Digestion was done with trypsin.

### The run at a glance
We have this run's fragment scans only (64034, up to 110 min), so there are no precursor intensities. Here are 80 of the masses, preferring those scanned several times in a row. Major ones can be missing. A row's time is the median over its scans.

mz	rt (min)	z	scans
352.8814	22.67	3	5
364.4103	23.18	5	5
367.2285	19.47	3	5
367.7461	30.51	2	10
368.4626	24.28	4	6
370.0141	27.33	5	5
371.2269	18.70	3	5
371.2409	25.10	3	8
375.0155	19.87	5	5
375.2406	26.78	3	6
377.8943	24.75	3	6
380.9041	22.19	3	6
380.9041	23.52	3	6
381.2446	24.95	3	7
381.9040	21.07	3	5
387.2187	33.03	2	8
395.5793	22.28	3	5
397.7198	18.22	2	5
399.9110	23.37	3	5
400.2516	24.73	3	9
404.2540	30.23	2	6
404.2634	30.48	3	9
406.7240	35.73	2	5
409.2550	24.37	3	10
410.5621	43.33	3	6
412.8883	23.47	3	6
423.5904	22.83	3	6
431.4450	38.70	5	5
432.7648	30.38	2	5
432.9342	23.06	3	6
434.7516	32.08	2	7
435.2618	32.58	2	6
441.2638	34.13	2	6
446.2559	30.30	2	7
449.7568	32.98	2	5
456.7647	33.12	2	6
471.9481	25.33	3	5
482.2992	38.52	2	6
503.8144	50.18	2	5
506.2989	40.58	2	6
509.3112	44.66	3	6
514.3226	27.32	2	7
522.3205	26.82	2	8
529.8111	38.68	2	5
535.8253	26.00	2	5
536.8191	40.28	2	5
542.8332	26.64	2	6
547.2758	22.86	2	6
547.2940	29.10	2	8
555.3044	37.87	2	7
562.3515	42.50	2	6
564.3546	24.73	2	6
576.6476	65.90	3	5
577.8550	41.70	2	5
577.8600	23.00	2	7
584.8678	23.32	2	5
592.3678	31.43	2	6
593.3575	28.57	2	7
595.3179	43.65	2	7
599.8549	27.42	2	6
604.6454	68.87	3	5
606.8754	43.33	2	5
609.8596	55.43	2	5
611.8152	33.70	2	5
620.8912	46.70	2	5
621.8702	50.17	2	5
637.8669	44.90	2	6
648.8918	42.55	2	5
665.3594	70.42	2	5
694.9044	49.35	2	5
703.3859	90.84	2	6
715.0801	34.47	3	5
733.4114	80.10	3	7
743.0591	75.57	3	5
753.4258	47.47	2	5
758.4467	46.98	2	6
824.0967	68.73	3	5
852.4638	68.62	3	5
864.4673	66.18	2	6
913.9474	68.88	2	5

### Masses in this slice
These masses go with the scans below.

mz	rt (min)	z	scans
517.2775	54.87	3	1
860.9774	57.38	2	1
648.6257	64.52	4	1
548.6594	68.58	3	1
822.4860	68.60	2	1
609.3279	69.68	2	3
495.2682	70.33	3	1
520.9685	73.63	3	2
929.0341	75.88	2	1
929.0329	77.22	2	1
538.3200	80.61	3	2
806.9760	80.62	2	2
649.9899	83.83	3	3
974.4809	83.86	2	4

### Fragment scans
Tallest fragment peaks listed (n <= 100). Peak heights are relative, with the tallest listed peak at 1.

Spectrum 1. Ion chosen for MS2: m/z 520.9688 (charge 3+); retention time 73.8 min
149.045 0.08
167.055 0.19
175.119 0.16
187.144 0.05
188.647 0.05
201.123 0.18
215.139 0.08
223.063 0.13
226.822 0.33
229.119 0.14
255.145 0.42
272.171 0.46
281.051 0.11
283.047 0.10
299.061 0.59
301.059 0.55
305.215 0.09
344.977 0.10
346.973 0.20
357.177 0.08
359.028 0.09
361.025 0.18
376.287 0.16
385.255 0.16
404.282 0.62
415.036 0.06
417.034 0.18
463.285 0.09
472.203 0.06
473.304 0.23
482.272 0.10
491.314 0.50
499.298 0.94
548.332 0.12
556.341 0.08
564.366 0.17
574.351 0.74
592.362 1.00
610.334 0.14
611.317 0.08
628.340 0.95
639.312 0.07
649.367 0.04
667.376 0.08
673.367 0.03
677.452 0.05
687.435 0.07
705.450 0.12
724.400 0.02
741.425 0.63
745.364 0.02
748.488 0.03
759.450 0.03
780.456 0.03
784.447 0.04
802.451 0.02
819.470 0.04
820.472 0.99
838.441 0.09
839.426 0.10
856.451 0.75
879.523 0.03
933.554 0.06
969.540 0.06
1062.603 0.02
Best match: [+304.2071]-VSTLDLENLPR
Conf.: 0.99
Annotation: 175.119 = y1+, 187.144 = TL-CO internal, 201.123 = LD-CO internal, 215.139 = TL internal, 229.119 = LD internal, 255.145 = y2-NH3+, 272.171 = y2+, 305.215 = cleaved tag, 357.177 = LEN internal, 376.287 = a1+, 385.255 = y3+, 404.282 = b1+, 472.203 = DLEN internal, 473.304 = b2-H2O+, 482.272 = y4-NH3+, 491.314 = b2+, 499.298 = y4+, 564.366 = a3+, 574.351 = b3-H2O+, 592.362 = b3+, 610.334 = y5-H2O+, 611.317 = y5-NH3+, 628.340 = y5+, 677.452 = a4+, 687.435 = b4-H2O+, 705.450 = b4+, 724.400 = y6-NH3+, 741.425 = y6+, 820.472 = b5+, 838.441 = y7-H2O+, 839.426 = y7-NH3+, 856.451 = y7+, 933.554 = b6+, 969.540 = y8+, 1062.603 = b7+

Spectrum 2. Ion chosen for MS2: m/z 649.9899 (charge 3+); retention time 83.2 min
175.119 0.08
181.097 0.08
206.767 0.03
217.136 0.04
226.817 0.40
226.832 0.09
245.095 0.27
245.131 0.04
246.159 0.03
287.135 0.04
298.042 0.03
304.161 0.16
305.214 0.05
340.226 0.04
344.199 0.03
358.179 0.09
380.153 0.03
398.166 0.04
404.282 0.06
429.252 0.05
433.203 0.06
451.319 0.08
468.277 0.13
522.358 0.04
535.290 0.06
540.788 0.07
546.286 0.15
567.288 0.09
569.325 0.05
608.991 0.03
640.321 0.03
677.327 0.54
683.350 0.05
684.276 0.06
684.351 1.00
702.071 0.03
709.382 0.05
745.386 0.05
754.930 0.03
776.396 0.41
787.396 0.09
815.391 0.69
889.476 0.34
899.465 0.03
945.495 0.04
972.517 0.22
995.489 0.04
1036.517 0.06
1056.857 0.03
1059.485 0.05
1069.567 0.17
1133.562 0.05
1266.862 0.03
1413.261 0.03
Best match: [+304.2071]-YTDMPM[+15.9949]LVMLEER
Conf.: 0.99
Annotation: 175.119 = y1+, 217.136 = ML-CO internal, 245.095 = PM[+15.9949] internal, 245.131 = ML internal, 287.135 = y2-NH3+, 304.161 = y2+, 305.214 = cleaved tag, 344.199 = LVM internal, 358.179 = PM[+15.9949]L internal, 433.203 = y3+, 468.277 = b1+, 535.290 = y9-CH4SO++, 546.286 = y4+, 567.288 = y9++, 569.325 = b2+, 677.327 = y5+, 684.351 = b3+, 776.396 = y6+, 787.396 = a4+, 815.391 = b4+, 889.476 = y7+, 972.517 = y8-CH4SO+, 1036.517 = y8+, 1059.485 = b6+, 1069.567 = y9-CH4SO+, 1133.562 = y9+

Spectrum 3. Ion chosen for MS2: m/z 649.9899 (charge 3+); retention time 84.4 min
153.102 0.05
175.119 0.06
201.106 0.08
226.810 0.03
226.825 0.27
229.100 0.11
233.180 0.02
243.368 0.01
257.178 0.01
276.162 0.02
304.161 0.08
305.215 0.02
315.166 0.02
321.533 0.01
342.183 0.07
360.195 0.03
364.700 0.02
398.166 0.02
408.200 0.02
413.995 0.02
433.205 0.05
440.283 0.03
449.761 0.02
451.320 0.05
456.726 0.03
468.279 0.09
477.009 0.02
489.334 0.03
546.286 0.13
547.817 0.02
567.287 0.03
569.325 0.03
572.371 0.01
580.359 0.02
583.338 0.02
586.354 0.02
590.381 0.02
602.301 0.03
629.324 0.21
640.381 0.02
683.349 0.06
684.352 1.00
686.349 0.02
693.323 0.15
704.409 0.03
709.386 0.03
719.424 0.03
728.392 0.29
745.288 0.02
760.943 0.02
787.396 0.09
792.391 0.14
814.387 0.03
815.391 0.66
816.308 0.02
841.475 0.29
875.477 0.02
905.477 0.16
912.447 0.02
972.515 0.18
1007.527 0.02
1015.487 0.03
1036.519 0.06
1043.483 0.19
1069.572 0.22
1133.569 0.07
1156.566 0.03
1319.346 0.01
The same precursor as scan 2. A modification may sit on another residue here, which would move the fragments between the two sites. Shared peaks include scan 2's b4+, y1+, y2+, y3+, y4+, y8+, y9+ and y9++.
Best match: [+304.2071]-YTDMPMLVM[+15.9949]LEER
Conf.: 0.99
Annotation: 175.119 = y1+, 201.106 = MP-CO internal, 229.100 = MP internal, 304.161 = y2+, 305.215 = cleaved tag, 342.183 = PML internal, 360.195 = LVM[+15.9949] internal, 433.205 = y3+, 440.283 = a1+, 468.279 = b1+, 546.286 = y4+, 567.287 = y9++, 569.325 = b2+, 629.324 = y5-CH4SO+, 684.352 = b3+, 693.323 = y5+, 728.392 = y6-CH4SO+, 787.396 = a4+, 792.391 = y6+, 815.391 = b4+, 841.475 = y7-CH4SO+, 905.477 = y7+, 912.447 = b5+, 972.515 = y8-CH4SO+, 1015.487 = a6+, 1036.519 = y8+, 1043.483 = b6+, 1069.572 = y9-CH4SO+, 1133.569 = y9+, 1156.566 = b7+

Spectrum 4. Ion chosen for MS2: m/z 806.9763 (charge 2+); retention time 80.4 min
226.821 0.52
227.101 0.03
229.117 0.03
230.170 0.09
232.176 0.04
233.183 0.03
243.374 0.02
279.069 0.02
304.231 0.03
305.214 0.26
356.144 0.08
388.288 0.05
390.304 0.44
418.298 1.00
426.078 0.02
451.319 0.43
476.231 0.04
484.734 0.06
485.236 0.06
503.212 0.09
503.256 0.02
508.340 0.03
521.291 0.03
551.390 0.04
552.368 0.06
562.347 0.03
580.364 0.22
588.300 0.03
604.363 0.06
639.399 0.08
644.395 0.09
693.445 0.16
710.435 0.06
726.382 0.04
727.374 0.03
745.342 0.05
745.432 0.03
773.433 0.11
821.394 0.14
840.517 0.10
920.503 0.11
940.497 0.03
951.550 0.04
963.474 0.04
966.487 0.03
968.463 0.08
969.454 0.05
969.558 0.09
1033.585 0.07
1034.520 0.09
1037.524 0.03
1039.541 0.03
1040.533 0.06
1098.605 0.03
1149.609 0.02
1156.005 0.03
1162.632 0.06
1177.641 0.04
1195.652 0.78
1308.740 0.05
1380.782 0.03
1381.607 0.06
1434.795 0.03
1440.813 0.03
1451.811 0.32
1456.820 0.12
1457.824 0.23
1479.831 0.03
Best match: [+304.2071]-LPEEFLEK[+304.2071]
Conf.: 0.99
Annotation: 227.101 = PE internal, 305.214 = cleaved tag, 356.144 = PEE internal, 390.304 = a1+, 418.298 = b1+, 451.319 = y1+, 503.212 = PEEF internal, 562.347 = y2-H2O+, 580.364 = y2+, 644.395 = b3+, 693.445 = y3+, 745.342 = PEEFLE internal, 773.433 = b4+, 840.517 = y4+, 920.503 = b5+, 951.550 = y5-H2O+, 969.558 = y5+, 1033.585 = b6+, 1098.605 = y6+, 1162.632 = b7+, 1177.641 = y7-H2O+, 1195.652 = y7+

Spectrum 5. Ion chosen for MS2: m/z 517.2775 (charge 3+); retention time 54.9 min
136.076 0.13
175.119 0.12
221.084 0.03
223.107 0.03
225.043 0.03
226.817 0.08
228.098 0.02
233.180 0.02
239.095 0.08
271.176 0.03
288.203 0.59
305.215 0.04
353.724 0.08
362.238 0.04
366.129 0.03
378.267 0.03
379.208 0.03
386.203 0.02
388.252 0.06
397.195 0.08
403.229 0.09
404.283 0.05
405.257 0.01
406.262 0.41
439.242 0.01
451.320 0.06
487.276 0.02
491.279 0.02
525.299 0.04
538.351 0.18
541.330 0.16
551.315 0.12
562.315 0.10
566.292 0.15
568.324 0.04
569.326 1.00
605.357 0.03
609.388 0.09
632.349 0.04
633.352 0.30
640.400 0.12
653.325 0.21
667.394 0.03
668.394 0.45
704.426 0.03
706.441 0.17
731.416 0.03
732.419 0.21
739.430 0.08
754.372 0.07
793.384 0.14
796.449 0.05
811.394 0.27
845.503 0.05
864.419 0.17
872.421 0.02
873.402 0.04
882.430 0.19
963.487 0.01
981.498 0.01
Best match: [+304.2071]-TYVAGTSYDLR
Conf.: 0.99
Annotation: 136.076 = imm(Y), 175.119 = y1+, 271.176 = y2-NH3+, 288.203 = y2+, 305.215 = cleaved tag, 366.129 = SYD internal, 378.267 = a1+, 386.203 = y3-NH3+, 397.195 = y7-H2O++, 403.229 = y3+, 406.262 = b1+, 541.330 = a2+, 551.315 = b2-H2O+, 566.292 = y4+, 569.326 = b2+, 640.400 = a3+, 653.325 = y5+, 668.394 = b3+, 739.430 = b4+, 754.372 = y6+, 793.384 = y7-H2O+, 796.449 = b5+, 811.394 = y7+, 864.419 = y8-H2O+, 882.430 = y8+, 963.487 = y9-H2O+, 981.498 = y9+
Likely also present: [+304.2071]-GEAAVLPASK[+304.2071], charge 3, m/z 517.65; its peaks: 451.320 = y1+, 491.279 = b2+, 538.351 = y2+, 562.315 = b3+, 609.388 = y3+, 633.352 = b4+, 706.441 = y4+, 732.419 = b5+, 845.503 = b6+

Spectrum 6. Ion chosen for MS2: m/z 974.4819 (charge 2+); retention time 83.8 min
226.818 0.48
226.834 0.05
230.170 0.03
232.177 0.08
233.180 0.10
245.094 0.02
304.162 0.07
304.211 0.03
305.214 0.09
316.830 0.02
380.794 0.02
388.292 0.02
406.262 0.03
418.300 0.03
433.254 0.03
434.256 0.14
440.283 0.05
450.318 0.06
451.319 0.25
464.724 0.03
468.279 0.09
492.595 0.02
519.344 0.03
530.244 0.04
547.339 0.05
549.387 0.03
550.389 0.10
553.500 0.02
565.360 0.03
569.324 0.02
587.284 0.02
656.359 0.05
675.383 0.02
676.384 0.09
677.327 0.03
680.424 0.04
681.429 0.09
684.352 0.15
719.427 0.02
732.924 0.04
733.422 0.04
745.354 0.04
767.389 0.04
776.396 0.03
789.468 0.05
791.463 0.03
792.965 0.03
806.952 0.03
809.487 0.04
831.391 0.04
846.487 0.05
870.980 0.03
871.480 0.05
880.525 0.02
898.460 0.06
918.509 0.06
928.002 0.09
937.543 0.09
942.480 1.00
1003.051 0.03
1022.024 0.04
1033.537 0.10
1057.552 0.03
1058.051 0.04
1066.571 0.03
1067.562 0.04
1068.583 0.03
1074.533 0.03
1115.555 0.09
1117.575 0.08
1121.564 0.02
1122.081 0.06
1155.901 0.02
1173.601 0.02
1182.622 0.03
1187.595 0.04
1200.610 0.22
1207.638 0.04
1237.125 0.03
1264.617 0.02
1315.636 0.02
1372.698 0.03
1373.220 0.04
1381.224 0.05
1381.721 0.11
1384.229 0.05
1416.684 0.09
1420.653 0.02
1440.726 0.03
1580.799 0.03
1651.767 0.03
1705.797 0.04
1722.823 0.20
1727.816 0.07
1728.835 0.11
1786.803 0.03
Same neutral mass as scan 2, in a different charge state. A modification may sit on another residue here, which would move the fragments between the two sites. The peaks in common include that scan's b1+, b2+, b3+, y2+, y5+ and y6+.
Best match: [+304.2071]-YTDM[+15.9949]PMLVMLEER
Conf.: 0.90
Annotation: 304.162 = y2+, 305.214 = cleaved tag, 440.283 = a1+, 468.279 = b1+, 569.324 = b2+, 656.359 = a3+, 677.327 = y5+, 684.352 = b3+, 767.389 = b4-CH4SO+, 776.396 = y6+, 831.391 = b4+, 871.480 = y7-H2O+, 942.480 = p-CH4SO++, 1117.575 = y9+, 1200.610 = y10-CH4SO+, 1207.638 = b8-CH4SO+, 1264.617 = y10+, 1315.636 = y11-CH4SO+, 1416.684 = y12-CH4SO+, 1580.799 = b11-CH4SO+
Likely also present: [+304.2071]-EIELEDK[+304.2071]FENMGAQMVK[+304.2071], charge 3, m/z 975.20; its peaks: 451.319 = y1+, 547.339 = b2+, 550.389 = y2+, 676.384 = b3+, 681.429 = y3+, 789.468 = b4+, 809.487 = y4+, 880.525 = y5+, 918.509 = b5+, 937.543 = y6+, 1033.537 = b6+, 1068.583 = y7+, 1182.622 = y8+

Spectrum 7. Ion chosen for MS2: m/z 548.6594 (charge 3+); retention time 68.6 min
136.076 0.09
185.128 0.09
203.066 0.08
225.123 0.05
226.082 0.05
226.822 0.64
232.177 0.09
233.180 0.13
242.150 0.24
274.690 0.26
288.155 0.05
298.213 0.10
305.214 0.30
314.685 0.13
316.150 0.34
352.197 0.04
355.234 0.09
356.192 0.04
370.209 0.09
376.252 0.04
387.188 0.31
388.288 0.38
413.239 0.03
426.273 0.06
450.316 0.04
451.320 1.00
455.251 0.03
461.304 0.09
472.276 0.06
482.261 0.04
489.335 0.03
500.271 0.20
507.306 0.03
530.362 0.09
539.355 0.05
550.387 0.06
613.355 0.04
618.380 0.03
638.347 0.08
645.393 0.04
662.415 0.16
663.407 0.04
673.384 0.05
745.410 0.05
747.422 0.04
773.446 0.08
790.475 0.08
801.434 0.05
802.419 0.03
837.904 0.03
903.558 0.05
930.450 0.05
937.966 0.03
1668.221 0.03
Best match: SDIALIQIQNPK[+304.2071]
Conf.: 0.99
Annotation: 185.128 = IA internal, 203.066 = b2+, 242.150 = IQ internal, 274.690 = y2++, 288.155 = a3+, 298.213 = IAL internal, 305.214 = cleaved tag, 316.150 = b3+, 355.234 = LIQ internal, 356.192 = IQN internal, 370.209 = QIQ internal, 387.188 = b4+, 413.239 = DIAL internal, 426.273 = ALIQ internal, 451.320 = y1+, 472.276 = a5+, 482.261 = b5-H2O+, 500.271 = b5+, 530.362 = y2-H2O+, 613.355 = b6+, 645.393 = y3-NH3+, 662.415 = y3+, 773.446 = y4-NH3+, 790.475 = y4+, 903.558 = y5+

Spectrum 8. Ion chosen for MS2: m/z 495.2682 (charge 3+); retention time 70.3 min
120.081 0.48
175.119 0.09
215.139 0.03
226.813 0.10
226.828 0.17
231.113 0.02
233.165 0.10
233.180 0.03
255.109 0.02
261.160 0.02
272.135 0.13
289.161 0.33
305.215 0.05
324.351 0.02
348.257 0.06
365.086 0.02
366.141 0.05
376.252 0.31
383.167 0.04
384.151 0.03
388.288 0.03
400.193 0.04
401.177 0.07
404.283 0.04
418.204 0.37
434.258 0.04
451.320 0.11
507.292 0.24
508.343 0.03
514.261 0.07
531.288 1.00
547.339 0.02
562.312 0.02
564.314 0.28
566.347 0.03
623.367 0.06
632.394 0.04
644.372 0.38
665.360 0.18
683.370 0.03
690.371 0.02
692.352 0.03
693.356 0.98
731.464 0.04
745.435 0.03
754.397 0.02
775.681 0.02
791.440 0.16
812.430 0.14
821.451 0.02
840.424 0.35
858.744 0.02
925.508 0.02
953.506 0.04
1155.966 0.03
Best match: [+304.2071]-AMGEFIIENR
Conf.: 0.99
Annotation: 120.081 = imm(F), 175.119 = y1+, 233.165 = FI-CO internal, 261.160 = FI internal, 272.135 = y2-NH3+, 289.161 = y2+, 305.215 = cleaved tag, 348.257 = a1+, 376.252 = b1+, 400.193 = y3-H2O+, 401.177 = y3-NH3+, 418.204 = y3+, 507.292 = b2+, 514.261 = y4-NH3+, 531.288 = y4+, 564.314 = b3+, 644.372 = y5+, 665.360 = a4+, 693.356 = b4+, 791.440 = y6+, 812.430 = a5+, 840.424 = b5+, 925.508 = a6+, 953.506 = b6+

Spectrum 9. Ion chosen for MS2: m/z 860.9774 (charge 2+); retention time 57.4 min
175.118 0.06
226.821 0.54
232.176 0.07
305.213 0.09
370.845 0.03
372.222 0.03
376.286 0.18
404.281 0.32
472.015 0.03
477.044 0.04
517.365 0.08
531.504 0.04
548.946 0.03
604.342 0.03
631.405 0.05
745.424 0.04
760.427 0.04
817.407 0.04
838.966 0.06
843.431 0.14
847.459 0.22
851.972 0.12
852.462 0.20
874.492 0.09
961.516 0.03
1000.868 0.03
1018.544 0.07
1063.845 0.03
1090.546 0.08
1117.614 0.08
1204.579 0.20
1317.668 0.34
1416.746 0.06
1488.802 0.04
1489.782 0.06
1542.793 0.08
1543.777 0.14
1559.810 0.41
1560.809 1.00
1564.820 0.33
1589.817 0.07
Best match: [+304.2071]-VLNNESGVSQLTR
Conf.: 0.99
Annotation: 175.118 = y1+, 305.213 = cleaved tag, 372.222 = y3-NH3+, 376.286 = a1+, 404.281 = b1+, 517.365 = b2+, 604.342 = y5+, 631.405 = b3+, 760.427 = y7+, 847.459 = y8+, 851.972 = p-H2O++, 852.462 = p-NH3++, 874.492 = b5+, 961.516 = b6+, 1018.544 = b7+, 1090.546 = y10+, 1117.614 = b8+, 1204.579 = y11+, 1317.668 = y12+

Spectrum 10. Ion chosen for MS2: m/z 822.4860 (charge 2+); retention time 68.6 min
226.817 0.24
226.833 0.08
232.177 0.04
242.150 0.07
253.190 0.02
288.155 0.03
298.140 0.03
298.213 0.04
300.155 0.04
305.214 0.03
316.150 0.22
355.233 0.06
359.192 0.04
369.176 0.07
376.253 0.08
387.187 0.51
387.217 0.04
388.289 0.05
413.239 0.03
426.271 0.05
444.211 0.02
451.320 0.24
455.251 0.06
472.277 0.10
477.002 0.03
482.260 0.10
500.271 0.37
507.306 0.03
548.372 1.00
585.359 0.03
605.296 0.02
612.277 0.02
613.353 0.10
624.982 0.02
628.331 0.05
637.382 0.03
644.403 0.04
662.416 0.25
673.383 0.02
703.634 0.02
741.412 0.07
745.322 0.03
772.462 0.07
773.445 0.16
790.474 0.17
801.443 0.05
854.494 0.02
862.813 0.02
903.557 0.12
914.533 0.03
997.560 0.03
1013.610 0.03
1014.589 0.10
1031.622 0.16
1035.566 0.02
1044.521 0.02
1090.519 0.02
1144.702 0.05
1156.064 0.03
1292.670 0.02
Same neutral mass as scan 7, at another charge and at about the same time. The peaks in common include scan 7's b3+, b4+, b5+, b6+, y1+, y3+, y4+ and y5+.
Best match: SDIALIQIQNPK[+304.2071]
Conf.: 0.99
Annotation: 242.150 = IQ internal, 288.155 = a3+, 298.140 = b3-H2O+, 298.213 = IAL internal, 300.155 = DIA internal, 305.214 = cleaved tag, 316.150 = b3+, 355.233 = LIQ internal, 359.192 = a4+, 369.176 = b4-H2O+, 387.187 = b4+, 413.239 = DIAL internal, 426.271 = ALIQ internal, 451.320 = y1+, 472.277 = a5+, 482.260 = b5-H2O+, 500.271 = b5+, 548.372 = y2+, 585.359 = a6+, 613.353 = b6+, 644.403 = y3-H2O+, 662.416 = y3+, 741.412 = b7+, 772.462 = y4-H2O+, 773.445 = y4-NH3+, 790.474 = y4+, 854.494 = b8+, 903.557 = y5+, 1014.589 = y6-NH3+, 1031.622 = y6+, 1144.702 = y7+

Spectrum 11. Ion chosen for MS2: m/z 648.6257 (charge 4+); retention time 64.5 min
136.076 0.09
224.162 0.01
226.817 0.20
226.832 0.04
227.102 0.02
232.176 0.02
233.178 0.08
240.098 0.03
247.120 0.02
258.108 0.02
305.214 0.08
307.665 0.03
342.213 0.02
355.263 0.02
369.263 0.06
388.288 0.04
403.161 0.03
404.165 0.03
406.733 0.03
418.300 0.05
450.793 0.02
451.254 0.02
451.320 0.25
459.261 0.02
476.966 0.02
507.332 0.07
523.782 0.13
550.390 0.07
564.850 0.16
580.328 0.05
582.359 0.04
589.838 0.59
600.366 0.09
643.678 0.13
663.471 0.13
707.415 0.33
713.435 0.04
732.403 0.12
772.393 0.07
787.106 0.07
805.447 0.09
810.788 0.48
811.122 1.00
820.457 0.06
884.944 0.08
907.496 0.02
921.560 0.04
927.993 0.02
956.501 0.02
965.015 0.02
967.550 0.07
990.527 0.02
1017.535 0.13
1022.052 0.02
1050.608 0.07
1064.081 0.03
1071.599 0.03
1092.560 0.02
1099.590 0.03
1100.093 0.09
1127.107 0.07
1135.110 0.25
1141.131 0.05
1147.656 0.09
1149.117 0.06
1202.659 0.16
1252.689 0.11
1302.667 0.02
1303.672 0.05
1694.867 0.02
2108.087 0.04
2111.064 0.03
Best match: [+304.2071]-K[+304.2071]YLDAVDERDDLVK[+304.2071]
Conf.: 0.99
Annotation: 136.076 = imm(Y), 305.214 = cleaved tag, 369.263 = b1++, 450.793 = b2++, 451.320 = y1+, 507.332 = b3++, 550.390 = y2+, 564.850 = b4++, 589.838 = y7++, 600.366 = b5++, 643.678 = b11+++, 663.471 = y3+, 707.415 = b7++, 732.403 = y10++, 907.496 = b10++, 927.993 = y13++, 956.501 = b11-NH3++, 965.015 = b11++

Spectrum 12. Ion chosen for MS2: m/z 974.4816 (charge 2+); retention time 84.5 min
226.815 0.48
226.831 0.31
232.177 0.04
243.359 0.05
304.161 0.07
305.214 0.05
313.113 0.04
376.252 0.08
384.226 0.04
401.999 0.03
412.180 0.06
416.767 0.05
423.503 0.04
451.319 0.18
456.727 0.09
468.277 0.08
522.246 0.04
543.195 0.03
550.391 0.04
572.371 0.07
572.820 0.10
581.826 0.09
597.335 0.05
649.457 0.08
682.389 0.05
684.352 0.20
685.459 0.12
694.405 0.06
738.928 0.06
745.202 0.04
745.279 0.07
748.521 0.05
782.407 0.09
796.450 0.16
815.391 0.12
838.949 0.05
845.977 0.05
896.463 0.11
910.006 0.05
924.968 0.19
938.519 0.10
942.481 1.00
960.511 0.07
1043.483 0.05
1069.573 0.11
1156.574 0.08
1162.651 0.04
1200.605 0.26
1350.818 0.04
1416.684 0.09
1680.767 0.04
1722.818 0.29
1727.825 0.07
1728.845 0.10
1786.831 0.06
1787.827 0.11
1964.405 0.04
The same precursor as scan 6. A modification may sit on another residue here, which would move the fragments between the two sites. Shared peaks include that scan's b1+, b3+ and y2+.
Best match: [+304.2071]-YTDMPMLVM[+15.9949]LEER
Conf.: 0.90
Annotation: 304.161 = y2+, 305.214 = cleaved tag, 468.277 = b1+, 684.352 = b3+, 815.391 = b4+, 942.481 = p-CH4SO++, 1043.483 = b6+, 1069.573 = y9-CH4SO+, 1156.574 = b7+, 1200.605 = y10-CH4SO+, 1416.684 = y12-CH4SO+
Likely also present: [+304.2071]-APVIFDNTVQVSVSPANEVVVK[+304.2071], charge 3, m/z 974.23; its peaks: 451.319 = y1+, 550.391 = y2+, 572.371 = b3+, 649.457 = y3+, 685.459 = b4+, 748.521 = y4+

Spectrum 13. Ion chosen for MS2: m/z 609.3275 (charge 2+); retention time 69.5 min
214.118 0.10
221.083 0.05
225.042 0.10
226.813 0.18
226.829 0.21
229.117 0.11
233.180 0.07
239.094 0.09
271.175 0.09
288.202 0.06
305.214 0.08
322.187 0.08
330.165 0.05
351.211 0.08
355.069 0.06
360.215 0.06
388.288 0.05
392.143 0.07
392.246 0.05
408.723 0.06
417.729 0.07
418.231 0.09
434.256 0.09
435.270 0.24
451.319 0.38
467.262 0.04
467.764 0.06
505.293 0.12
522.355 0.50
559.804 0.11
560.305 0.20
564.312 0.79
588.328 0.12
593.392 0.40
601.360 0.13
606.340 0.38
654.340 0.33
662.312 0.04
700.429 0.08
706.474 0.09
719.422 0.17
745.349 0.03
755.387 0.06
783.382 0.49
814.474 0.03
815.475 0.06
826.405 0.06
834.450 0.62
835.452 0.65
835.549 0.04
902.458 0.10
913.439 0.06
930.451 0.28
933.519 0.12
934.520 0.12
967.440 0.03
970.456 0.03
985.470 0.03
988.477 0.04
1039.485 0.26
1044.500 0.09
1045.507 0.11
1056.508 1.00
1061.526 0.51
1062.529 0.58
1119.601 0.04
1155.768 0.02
Best match: [+304.2071]-SFDEFIR
Conf.: 0.85
Annotation: 271.175 = y2-NH3+, 288.202 = y2+, 305.214 = cleaved tag, 392.143 = FDE internal, 392.246 = b1+, 435.270 = y3+, 564.312 = y4+, 654.340 = b3+, 662.312 = y5-NH3+, 755.387 = a4+, 783.382 = b4+, 826.405 = y6+, 902.458 = a5+, 930.451 = b5+
Likely also present: [+304.2071]-EATIDVNALAAK[+304.2071], charge 3, m/z 608.70; its peaks: 451.319 = y1+, 505.293 = b2+, 522.355 = y2+, 593.392 = y3+, 606.340 = b3+, 706.474 = y4+, 719.422 = b4+, 834.450 = b5+, 933.519 = b6+

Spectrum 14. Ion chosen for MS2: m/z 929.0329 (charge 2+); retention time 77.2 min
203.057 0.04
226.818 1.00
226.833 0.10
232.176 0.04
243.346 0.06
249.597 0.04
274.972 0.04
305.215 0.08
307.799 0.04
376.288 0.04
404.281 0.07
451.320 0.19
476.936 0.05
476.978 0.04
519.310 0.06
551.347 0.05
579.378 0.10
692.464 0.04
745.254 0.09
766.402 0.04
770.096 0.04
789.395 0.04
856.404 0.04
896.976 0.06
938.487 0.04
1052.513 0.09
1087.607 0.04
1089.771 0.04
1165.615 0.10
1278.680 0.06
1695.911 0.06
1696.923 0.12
Best match: [+304.2071]-VFEQ[+0.9840]ENLLQK[+304.2071]
Conf.: 0.85
Other contenders: [+304.2071]-VFEQEN[+0.9840]LLQK[+304.2071] 0.10
Annotation, taking the likeliest candidate: 305.215 = cleaved tag, 376.288 = a1+, 404.281 = b1+, 451.320 = y1+, 551.347 = b2+, 579.378 = y2+, 692.464 = y3+, 938.487 = b5+, 1052.513 = b6+, 1165.615 = b7+, 1278.680 = b8+

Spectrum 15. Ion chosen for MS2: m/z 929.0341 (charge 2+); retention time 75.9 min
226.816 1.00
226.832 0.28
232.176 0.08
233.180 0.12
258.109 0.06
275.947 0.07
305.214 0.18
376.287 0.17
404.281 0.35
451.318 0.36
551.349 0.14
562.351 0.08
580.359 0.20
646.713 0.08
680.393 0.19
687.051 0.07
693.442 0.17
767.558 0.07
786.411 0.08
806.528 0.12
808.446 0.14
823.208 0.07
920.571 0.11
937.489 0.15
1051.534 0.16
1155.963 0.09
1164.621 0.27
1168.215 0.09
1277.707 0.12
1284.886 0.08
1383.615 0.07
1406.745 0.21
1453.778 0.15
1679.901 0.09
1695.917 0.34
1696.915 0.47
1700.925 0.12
Same precursor as scan 14. A modification may sit on another residue here, which would move the fragments between the two sites. Shared peaks include scan 14's b1+, b2+ and y1+.
Best match: [+304.2071]-VFEQENLLQ[+0.9840]K[+304.2071]
Conf.: 0.99
Annotation: 258.109 = EQ internal, 305.214 = cleaved tag, 376.287 = a1+, 404.281 = b1+, 451.318 = y1+, 551.349 = b2+, 562.351 = y2-H2O+, 580.359 = y2+, 680.393 = b3+, 693.442 = y3+, 806.528 = y4+, 808.446 = b4+, 920.571 = y5+, 937.489 = b5+, 1051.534 = b6+, 1164.621 = b7+, 1277.707 = b8+, 1406.745 = b9+, 1453.778 = y9+

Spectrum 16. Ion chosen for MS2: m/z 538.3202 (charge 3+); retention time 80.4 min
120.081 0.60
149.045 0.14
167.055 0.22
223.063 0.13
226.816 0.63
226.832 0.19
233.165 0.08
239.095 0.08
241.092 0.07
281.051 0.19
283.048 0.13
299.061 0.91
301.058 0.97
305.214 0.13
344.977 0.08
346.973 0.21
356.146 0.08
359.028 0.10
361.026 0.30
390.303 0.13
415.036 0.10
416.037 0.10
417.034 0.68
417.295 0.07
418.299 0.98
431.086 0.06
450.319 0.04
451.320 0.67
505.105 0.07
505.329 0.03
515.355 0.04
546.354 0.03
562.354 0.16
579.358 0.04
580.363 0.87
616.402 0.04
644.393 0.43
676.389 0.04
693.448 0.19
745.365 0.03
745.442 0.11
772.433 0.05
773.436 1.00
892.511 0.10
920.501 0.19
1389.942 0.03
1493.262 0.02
The same neutral mass as scan 4, in a different charge state and at about the same time. Shared peaks include that scan's b1+, b3+, b4+, b5+, y1+, y2+ and y3+.
Best match: [+304.2071]-LPEEFLEK[+304.2071]
Conf.: 0.99
Annotation: 120.081 = imm(F), 305.214 = cleaved tag, 356.146 = PEE internal, 390.303 = a1+, 418.299 = b1+, 451.320 = y1+, 515.355 = b2+, 562.354 = y2-H2O+, 580.363 = y2+, 616.402 = a3+, 644.393 = b3+, 693.448 = y3+, 745.442 = a4+, 773.436 = b4+, 892.511 = a5+, 920.501 = b5+

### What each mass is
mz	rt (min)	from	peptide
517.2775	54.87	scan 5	[+304.2071]-TYVAGTSYDLR
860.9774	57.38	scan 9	[+304.2071]-VLNNESGVSQLTR
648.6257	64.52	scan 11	[+304.2071]-K[+304.2071]YLDAVDERDDLVK[+304.2071]
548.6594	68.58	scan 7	SDIALIQIQNPK[+304.2071]
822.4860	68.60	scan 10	SDIALIQIQNPK[+304.2071]
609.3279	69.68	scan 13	[+304.2071]-SFDEFIR
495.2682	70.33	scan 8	[+304.2071]-AMGEFIIENR
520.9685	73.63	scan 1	[+304.2071]-VSTLDLENLPR
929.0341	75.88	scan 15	[+304.2071]-VFEQENLLQ[+0.9840]K[+304.2071]
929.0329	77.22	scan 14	[+304.2071]-VFEQ[+0.9840]ENLLQK[+304.2071] (site uncertain)
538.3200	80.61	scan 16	[+304.2071]-LPEEFLEK[+304.2071]
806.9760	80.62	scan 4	[+304.2071]-LPEEFLEK[+304.2071]
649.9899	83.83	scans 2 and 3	[+304.2071]-YTDMPMLVM[+15.9949]LEER
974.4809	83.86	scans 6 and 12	[+304.2071]-YTDM[+15.9949]PMLVMLEER